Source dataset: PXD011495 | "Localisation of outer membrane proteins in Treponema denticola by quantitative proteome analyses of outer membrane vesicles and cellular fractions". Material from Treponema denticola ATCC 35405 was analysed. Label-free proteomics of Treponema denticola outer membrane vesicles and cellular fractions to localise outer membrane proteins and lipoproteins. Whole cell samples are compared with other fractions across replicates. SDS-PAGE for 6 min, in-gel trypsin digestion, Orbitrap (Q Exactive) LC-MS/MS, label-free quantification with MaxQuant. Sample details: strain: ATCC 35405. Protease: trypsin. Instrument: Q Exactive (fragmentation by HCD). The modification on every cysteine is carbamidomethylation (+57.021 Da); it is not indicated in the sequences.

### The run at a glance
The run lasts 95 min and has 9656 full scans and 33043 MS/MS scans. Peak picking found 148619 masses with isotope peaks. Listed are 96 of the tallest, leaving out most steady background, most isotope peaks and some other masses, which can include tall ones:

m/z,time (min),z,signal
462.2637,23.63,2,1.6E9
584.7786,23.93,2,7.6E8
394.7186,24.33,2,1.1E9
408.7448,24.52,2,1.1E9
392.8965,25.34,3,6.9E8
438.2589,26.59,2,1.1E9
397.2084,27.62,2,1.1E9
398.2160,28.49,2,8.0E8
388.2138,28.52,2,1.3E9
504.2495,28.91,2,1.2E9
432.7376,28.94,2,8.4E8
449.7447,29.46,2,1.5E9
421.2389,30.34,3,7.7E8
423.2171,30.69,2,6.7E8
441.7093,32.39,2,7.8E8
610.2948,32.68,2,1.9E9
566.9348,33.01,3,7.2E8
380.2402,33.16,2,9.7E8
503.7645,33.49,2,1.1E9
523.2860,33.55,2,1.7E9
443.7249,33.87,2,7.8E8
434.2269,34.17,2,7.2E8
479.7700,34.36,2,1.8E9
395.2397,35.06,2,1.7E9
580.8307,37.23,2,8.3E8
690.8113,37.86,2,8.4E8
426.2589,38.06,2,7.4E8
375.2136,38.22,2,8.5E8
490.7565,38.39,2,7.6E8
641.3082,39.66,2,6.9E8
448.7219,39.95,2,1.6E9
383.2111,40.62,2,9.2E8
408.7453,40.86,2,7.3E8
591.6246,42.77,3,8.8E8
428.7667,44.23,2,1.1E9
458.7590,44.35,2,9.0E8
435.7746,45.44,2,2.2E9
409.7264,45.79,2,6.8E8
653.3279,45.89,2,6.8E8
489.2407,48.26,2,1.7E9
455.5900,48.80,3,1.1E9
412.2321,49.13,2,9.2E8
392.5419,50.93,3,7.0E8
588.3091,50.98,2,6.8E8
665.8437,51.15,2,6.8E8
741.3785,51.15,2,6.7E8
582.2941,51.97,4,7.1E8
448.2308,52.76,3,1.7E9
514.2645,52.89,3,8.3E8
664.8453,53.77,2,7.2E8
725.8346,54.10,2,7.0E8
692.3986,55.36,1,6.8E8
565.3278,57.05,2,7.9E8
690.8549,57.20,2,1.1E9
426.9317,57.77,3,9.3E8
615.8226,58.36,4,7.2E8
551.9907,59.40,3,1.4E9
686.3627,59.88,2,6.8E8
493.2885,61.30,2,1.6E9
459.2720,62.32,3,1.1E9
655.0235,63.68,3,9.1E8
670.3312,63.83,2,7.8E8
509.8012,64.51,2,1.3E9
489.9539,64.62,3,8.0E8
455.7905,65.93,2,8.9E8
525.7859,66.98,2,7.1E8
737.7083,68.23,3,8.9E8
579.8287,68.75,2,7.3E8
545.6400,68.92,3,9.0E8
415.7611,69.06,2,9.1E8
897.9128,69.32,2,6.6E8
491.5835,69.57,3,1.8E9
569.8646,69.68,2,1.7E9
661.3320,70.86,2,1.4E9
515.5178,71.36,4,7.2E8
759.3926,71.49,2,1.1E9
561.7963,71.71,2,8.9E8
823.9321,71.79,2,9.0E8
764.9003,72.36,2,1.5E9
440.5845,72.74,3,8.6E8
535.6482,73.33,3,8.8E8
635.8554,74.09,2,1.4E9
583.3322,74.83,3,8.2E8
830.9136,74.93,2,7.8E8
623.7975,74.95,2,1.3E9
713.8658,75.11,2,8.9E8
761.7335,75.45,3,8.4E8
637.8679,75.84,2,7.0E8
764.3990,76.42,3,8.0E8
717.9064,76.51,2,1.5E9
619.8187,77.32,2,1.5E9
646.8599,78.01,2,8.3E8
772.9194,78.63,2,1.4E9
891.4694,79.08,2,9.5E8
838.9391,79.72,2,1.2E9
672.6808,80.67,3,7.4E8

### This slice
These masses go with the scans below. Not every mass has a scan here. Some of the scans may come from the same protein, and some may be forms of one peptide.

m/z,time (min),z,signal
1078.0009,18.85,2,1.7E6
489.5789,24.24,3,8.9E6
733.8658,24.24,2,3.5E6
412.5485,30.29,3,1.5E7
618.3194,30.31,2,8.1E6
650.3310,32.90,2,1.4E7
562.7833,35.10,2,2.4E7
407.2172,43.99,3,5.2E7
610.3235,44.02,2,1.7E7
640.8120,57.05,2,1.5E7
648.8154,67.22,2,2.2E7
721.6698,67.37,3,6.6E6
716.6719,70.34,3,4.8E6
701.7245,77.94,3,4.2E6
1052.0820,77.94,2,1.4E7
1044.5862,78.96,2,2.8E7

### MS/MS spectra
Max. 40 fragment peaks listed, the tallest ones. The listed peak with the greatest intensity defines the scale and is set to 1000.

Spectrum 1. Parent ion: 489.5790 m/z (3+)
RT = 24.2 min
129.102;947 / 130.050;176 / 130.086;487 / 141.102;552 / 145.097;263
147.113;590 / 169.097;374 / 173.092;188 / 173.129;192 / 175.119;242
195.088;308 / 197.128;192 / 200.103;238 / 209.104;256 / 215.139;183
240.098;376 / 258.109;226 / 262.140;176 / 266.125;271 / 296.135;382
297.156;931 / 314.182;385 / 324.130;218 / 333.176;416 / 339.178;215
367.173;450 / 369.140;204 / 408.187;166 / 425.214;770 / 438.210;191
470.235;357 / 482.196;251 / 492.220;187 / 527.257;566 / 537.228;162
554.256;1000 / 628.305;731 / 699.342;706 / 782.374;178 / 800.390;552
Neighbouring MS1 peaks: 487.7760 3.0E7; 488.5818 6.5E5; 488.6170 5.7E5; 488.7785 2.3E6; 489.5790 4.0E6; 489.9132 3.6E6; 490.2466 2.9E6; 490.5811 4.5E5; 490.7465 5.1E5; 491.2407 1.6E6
Interpreted peaks:
147.11  y1
262.14  y2
333.18  y3
470.24  y4
527.26  y5
628.31  y6
699.34  y7
800.39  y8
169.10  b2
297.16  b3
425.21  b4
554.26  b5
129.10  y1-H2O
130.09  y1-NH3
782.37  y8-H2O
408.19  b4-NH3
537.23  b5-NH3
141.10  a2
145.10  int. TA-CO
173.09  int. TA
195.09  int. GH
197.13  int. LT-H2O
200.10  int. AQ
209.10  int. HA
215.14  int. LT
240.10  int. QE-H2O
258.11  int. QE
266.13  int. GHA
296.14  int. TGH
324.13  int. HAD
367.17  int. ATGH
Top hit: PAQQELTATGHADK
Chance of being right: 99%

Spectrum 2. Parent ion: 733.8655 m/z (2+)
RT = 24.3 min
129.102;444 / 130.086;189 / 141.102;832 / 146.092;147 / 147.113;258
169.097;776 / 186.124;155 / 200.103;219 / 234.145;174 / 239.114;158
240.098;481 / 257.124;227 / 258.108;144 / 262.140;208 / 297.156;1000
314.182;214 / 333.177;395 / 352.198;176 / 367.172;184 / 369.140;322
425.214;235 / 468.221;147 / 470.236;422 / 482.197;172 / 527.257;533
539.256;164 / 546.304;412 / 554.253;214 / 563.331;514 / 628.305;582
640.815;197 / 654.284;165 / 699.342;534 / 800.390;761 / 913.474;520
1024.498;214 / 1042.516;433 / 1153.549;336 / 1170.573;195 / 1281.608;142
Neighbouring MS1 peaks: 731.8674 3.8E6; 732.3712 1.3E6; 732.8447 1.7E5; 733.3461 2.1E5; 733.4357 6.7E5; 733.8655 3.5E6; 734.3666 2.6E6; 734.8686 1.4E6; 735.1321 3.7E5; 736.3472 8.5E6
Same neutral mass as scan 1, in a different charge state and at about the same time. Shared peaks include scan 1's y1, y2, y3, y4, y5, y6, y7 and y8.
Interpreted peaks:
147.11  y1
262.14  y2
333.18  y3
470.24  y4
527.26  y5
628.31  y6
699.34  y7
800.39  y8
913.47  y9
1042.52  y10
1170.57  y11
169.10  b2
297.16  b3
425.21  b4
554.25  b5
129.10  y1-H2O
130.09  y1-NH3
1024.50  y10-H2O
1153.55  y11-NH3
1281.61  y12-NH3
640.82  y12-H2O++
141.10  a2
200.10  int. AQ
240.10  int. QE-H2O
257.12  int. QQ
258.11  int. QE
367.17  int. ATGH
Top hit: PAQQELTATGHADK
Chance of being right: 99%

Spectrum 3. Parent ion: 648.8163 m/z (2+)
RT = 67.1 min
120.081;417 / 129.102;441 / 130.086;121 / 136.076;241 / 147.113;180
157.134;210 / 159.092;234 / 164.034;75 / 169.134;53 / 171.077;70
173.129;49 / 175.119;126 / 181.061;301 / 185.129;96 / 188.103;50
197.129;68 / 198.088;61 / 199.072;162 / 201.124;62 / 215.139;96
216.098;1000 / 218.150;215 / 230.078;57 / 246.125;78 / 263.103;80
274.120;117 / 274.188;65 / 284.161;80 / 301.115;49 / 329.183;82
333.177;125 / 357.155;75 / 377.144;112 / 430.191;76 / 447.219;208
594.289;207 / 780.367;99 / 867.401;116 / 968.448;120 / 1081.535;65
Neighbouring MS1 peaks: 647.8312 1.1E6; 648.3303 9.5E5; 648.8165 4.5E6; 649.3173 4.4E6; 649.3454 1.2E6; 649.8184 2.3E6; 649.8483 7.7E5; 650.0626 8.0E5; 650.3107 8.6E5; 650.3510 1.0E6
Interpreted peaks:
147.11  y1
218.15  y2
333.18  y3
447.22  y4
594.29  y5
780.37  y6
867.40  y7
968.45  y8
1081.54  y9
216.10  b2
329.18  b3
129.10  y1-H2O
130.09  y1-NH3
201.12  y2-NH3
430.19  y4-NH3
198.09  b2-H2O
199.07  b2-NH3
188.10  a2
197.13  int. LT-H2O
215.14  int. LT
230.08  int. ND
246.13  int. SW-CO
274.12  int. SW
301.12  int. NDA
377.14  int. FND
120.08  imm(F)
159.09  imm(W)
Top hit: SQLTSWFNDAK
Chance of being right: 99%

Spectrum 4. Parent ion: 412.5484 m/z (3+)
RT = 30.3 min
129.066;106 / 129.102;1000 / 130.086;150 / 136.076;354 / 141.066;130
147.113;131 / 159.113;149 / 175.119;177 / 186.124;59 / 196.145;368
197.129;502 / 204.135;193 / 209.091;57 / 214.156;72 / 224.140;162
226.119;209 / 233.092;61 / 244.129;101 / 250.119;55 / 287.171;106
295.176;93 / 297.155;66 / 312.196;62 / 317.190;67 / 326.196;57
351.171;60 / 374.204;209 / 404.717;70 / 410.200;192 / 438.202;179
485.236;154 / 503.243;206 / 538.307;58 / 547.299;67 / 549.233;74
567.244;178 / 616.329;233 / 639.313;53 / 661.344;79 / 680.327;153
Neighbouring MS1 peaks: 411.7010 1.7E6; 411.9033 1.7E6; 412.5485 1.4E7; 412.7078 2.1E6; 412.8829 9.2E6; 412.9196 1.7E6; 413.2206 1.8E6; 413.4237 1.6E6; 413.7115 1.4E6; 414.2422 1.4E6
Interpreted peaks:
147.11  y1
204.14  y2
351.17  y3
438.20  y4
567.24  y5
680.33  y6
404.72  y7++
129.10  y1-H2O
130.09  y1-NH3
186.12  y2-H2O
287.17  y3-CH4SO
374.20  y4-CH4SO
503.24  y5-CH4SO
549.23  y5-H2O
616.33  y6-CH4SO
224.14  b2-H2O
295.18  b3-H2O
410.20  b4-H2O
326.20  b6-H2O++
214.16  a2
Top hit: QLADKLESM[+15.9949]GK
Chance of being right: 99%

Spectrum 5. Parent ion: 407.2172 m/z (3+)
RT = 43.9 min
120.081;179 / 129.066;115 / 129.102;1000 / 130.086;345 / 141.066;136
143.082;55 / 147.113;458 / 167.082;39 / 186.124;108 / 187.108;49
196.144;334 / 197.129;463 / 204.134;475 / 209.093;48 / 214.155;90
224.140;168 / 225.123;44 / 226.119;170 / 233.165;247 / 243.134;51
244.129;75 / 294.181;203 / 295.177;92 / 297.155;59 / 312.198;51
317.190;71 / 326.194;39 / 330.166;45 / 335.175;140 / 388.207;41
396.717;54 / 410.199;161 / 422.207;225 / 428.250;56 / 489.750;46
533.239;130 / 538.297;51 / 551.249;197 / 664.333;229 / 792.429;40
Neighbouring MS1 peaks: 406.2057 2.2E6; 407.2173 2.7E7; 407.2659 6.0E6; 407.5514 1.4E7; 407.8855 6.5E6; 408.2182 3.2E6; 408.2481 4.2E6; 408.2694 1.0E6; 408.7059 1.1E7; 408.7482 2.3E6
Against scan 4, this peptide measures about 15.99 Da lighter. Recurring here: that scan's y1 and y2. Moved by the same mass, divided by the ion's charge: scan 4's y3 to 335.18, y4 to 422.21, y5 to 551.25, y6 to 664.33, y7++ to 396.72.
Interpreted peaks:
147.11  y1
204.13  y2
335.18  y3
422.21  y4
551.25  y5
664.33  y6
792.43  y7
396.72  y7++
489.75  y9++
129.10  y1-H2O
130.09  y1-NH3
186.12  y2-H2O
187.11  y2-NH3
533.24  y5-H2O
388.21  y7-NH3++
224.14  b2-H2O
225.12  b2-NH3
295.18  b3-H2O
410.20  b4-H2O
538.30  b5-H2O
326.19  b6-H2O++
214.16  a2
243.13  int. LE
244.13  int. DK
330.17  int. LES
428.25  int. LADK
Top hit: QLADKLESMGK
Chance of being right: 99%

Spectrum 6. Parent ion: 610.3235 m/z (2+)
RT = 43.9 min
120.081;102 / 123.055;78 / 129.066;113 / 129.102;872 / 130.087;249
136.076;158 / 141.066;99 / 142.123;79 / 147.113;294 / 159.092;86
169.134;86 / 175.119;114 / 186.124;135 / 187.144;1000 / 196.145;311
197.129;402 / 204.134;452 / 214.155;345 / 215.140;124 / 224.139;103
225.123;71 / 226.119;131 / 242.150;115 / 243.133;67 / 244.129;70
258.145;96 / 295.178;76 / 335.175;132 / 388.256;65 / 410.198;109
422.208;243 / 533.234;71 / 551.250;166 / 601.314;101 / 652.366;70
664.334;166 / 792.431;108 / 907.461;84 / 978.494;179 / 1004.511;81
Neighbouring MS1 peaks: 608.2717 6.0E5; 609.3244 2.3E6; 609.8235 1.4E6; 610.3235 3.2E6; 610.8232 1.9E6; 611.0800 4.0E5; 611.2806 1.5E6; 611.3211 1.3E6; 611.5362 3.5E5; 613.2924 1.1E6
The same neutral mass as scan 5, in a different charge state and at about the same time. Recurring here: scan 5's y1, y2, y3, y4, y5, y6 and y7.
Interpreted peaks:
147.11  y1
204.13  y2
335.18  y3
422.21  y4
551.25  y5
664.33  y6
792.43  y7
907.46  y8
978.49  y9
242.15  b2
129.10  y1-H2O
130.09  y1-NH3
186.12  y2-H2O
533.23  y5-H2O
224.14  b2-H2O
225.12  b2-NH3
295.18  b3-H2O
652.37  b6-NH3
214.16  a2
601.31  p-H2O++
215.14  int. LE-CO
243.13  int. LE
244.13  int. DK
Top hit: QLADKLESMGK
Chance of being right: 99%

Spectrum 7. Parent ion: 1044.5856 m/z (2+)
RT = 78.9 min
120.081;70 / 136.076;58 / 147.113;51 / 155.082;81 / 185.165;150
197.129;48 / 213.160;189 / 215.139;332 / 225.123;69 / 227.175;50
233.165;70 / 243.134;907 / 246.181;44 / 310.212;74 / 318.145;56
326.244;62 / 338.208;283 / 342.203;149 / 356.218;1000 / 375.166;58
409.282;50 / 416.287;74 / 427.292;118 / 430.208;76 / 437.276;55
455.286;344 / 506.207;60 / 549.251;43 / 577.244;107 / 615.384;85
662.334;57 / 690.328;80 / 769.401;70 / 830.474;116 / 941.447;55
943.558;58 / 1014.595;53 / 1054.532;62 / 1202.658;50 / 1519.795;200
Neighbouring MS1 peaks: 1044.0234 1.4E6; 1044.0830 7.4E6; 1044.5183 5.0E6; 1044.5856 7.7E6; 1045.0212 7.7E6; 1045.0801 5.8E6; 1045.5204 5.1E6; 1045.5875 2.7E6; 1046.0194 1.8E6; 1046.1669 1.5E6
Interpreted peaks:
147.11  y1
246.18  y2
416.29  y4
615.38  y6
830.47  y8
943.56  y9
1014.60  y10
1202.66  y12
1519.80  y15
243.13  b2
356.22  b3
455.29  b4
225.12  b2-H2O
338.21  b3-H2O
437.28  b4-H2O
215.14  a2
427.29  a4
155.08  int. PG
185.17  int. IV-CO
213.16  int. IV
227.18  int. II
310.21  int. VIP
318.15  int. PGY
326.24  int. IIV
375.17  int. PGYG
506.21  int. PGYGM
577.24  int. PGYGMA
136.08  imm(Y)
Top hit: EIIVIPGYGMALSQAQGLVK via the M+1 peak
Chance of being right: 99%

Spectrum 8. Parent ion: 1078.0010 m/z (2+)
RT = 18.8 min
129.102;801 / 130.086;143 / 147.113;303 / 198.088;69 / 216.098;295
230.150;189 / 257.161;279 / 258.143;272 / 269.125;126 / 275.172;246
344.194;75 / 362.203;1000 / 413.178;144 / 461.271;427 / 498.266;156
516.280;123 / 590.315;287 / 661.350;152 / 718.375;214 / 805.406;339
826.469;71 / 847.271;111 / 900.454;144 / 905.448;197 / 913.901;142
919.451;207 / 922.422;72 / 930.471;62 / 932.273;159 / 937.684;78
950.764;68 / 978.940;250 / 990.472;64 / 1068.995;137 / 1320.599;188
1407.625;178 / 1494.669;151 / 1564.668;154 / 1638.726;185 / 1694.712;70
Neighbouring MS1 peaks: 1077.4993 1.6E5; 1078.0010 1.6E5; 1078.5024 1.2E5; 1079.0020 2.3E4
Interpreted peaks:
147.11  y1
275.17  y2
362.20  y3
461.27  y4
590.32  y5
661.35  y6
718.38  y7
805.41  y8
919.45  y9
1320.60  y14
1407.63  y15
1494.67  y16
1638.73  y18
230.15  b2
344.19  b4
516.28  b6
1564.67  b19
129.10  y1-H2O
130.09  y1-NH3
257.16  y2-H2O
258.14  y2-NH3
498.27  b6-H2O
1069.00  p-NH3++
198.09  int. SQ-H2O
216.10  int. SQ
Top hit: TKGGTAGSSSGGESANSGAEVSQK via the M+1 peak
Chance of being right: 99%

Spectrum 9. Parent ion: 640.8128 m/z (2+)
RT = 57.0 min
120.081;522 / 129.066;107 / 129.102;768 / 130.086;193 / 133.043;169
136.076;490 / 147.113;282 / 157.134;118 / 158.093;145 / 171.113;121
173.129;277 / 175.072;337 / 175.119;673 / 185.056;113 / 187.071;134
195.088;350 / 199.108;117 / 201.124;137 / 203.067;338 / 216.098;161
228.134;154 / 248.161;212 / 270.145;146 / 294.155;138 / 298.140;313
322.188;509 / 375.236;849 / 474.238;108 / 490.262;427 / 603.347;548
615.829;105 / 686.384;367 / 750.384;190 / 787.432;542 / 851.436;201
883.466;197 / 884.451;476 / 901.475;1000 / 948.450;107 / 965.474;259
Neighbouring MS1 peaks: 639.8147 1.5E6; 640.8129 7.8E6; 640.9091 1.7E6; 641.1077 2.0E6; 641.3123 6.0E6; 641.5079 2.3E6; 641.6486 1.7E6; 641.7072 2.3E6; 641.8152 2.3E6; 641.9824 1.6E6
Interpreted peaks:
175.12  y1
375.24  y3
490.26  y4
603.35  y5
750.38  y6
851.44  y7
965.47  y8
203.07  b2
158.09  y1-NH3
686.38  y6-CH4SO
787.43  y7-CH4SO
901.48  y8-CH4SO
948.45  y8-NH3
474.24  y8-H2O++
185.06  b2-H2O
298.14  b3-H2O
175.07  a2
Top hit: DSINTM[+15.9949]LDSLR
Chance of being right: 99%

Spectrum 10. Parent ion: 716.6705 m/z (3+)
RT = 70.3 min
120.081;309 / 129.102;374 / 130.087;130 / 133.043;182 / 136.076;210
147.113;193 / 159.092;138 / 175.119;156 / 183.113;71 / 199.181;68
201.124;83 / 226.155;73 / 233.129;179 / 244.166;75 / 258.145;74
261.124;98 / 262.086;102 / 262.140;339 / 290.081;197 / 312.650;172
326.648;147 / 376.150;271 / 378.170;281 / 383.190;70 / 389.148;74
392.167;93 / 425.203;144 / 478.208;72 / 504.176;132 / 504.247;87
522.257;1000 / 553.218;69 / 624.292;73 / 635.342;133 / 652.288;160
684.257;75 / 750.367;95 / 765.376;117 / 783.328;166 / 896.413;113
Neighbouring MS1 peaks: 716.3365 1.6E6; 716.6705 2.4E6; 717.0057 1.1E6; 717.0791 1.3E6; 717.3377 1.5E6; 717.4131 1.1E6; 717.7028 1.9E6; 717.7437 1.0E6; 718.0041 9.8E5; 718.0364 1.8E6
Interpreted peaks:
147.11  y1
262.14  y2
425.20  y3
522.26  y4
635.34  y5
750.37  y6
684.26  b6
783.33  b7
392.17  b7++
896.41  b8
129.10  y1-H2O
130.09  y1-NH3
504.25  y4-H2O
233.13  int. PY-CO
261.12  int. PY
262.09  int. M[+15.9949]N
290.08  int. CE
376.15  int. PYD
389.15  int. CEV
504.18  int. CEVD
553.22  int. PGHM[+15.9949]N
652.29  int. PGHM[+15.9949]NV
133.04  imm(C(cam))
136.08  imm(Y)
Top hit: MPGHM[+15.9949]NVLLCEVDIPYDK via the M+1 peak
Chance of being right: 50%
Alternatives: M[+15.9949]PGHMNVLLCEVDIPYDK via the M+1 peak [40%]; MP[+15.9949]GHMNVLLCEVDIPYDK via the M+1 peak [10%]
The peaks do not settle the modification site.

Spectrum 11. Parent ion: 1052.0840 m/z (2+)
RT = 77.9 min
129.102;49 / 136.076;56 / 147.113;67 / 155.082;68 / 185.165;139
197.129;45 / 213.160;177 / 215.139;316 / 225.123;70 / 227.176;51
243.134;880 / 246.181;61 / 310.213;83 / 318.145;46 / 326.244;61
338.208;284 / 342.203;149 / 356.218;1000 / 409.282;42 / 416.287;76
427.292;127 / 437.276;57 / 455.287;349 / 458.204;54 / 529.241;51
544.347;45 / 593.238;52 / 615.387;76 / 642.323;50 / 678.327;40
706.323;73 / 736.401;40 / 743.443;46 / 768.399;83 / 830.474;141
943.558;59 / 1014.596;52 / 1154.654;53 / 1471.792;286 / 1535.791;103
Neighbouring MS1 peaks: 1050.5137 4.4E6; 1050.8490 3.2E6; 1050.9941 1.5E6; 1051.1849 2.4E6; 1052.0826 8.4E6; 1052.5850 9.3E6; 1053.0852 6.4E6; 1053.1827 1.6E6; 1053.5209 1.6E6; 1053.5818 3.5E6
Interpreted peaks:
147.11  y1
246.18  y2
416.29  y4
544.35  y5
615.39  y6
743.44  y7
830.47  y8
943.56  y9
1014.60  y10
1535.79  y15
768.40  y15++
243.13  b2
356.22  b3
455.29  b4
129.10  y1-H2O
1154.65  y12-CH4SO
1471.79  y15-CH4SO
736.40  y15-CH4SO++
225.12  b2-H2O
338.21  b3-H2O
437.28  b4-H2O
215.14  a2
427.29  a4
155.08  int. PG
185.17  int. IV-CO
213.16  int. IV
227.18  int. II
310.21  int. VIP
318.15  int. PGY
326.24  int. IIV
593.24  int. PGYGM[+15.9949]A
136.08  imm(Y)
Top hit: EIIVIPGYGM[+15.9949]ALSQAQGLVK
Chance of being right: 99%

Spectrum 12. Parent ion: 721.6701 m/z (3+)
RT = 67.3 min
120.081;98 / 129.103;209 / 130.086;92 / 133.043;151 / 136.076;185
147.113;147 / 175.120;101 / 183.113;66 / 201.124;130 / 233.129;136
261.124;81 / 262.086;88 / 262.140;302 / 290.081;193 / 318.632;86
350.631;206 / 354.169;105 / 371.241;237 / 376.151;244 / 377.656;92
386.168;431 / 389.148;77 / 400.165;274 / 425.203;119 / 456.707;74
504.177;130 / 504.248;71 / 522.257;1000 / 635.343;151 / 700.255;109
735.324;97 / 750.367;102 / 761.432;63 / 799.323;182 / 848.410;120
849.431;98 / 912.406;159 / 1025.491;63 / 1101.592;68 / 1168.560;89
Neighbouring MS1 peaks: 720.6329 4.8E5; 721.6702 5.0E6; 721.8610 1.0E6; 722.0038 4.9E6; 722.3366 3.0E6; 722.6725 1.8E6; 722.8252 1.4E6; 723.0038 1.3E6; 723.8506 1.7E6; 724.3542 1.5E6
Interpreted peaks:
147.11  y1
262.14  y2
425.20  y3
522.26  y4
635.34  y5
750.37  y6
849.43  y7
700.26  b6
350.63  b6++
799.32  b7
400.17  b7++
912.41  b8
456.71  b8++
1025.49  b9
129.10  y1-H2O
130.09  y1-NH3
504.25  y4-H2O
735.32  b7-CH4SO
848.41  b8-CH4SO
233.13  int. PY-CO
261.12  int. PY
262.09  int. M[+15.9949]N
290.08  int. CE
376.15  int. PYD
389.15  int. CEV
504.18  int. CEVD
133.04  imm(C(cam))
136.08  imm(Y)
Top hit: M[+15.9949]PGHM[+15.9949]NVLLCEVDIPYDK
Chance of being right: 98%

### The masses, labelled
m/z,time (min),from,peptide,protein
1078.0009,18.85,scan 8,TKGGTAGSSSGGESANSGAEVSQK via the M+1 peak,pntB
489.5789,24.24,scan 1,PAQQELTATGHADK,pntB
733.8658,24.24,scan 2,PAQQELTATGHADK,pntB
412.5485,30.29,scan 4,QLADKLESM[+15.9949]GK,pntB
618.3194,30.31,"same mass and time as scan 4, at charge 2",QLADKLESM[+15.9949]GK,pntB
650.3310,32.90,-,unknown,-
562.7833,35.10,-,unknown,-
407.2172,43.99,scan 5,QLADKLESMGK,pntB
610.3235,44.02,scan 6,QLADKLESMGK,pntB
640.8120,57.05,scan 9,DSINTM[+15.9949]LDSLR,pntB
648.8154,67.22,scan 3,SQLTSWFNDAK,pntB
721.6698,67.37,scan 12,M[+15.9949]PGHM[+15.9949]NVLLCEVDIPYDK,pntB
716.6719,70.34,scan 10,MPGHM[+15.9949]NVLLCEVDIPYDK via the M+1 peak (site uncertain),pntB
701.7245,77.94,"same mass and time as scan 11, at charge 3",EIIVIPGYGM[+15.9949]ALSQAQGLVK,pntB
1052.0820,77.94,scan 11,EIIVIPGYGM[+15.9949]ALSQAQGLVK,pntB
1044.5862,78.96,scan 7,EIIVIPGYGMALSQAQGLVK via the M+1 peak,pntB

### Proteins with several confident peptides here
- Scans 1, 2, 3, 4, 5, 6, 7, 8, 9, 10, 11 and 12: 7 peptides of proton-translocating NAD(P)(+) transhydrogenase (pntB, Q73NG4). These scans cover residues 305-360, 373-390 and 476-510 of its 682 residues.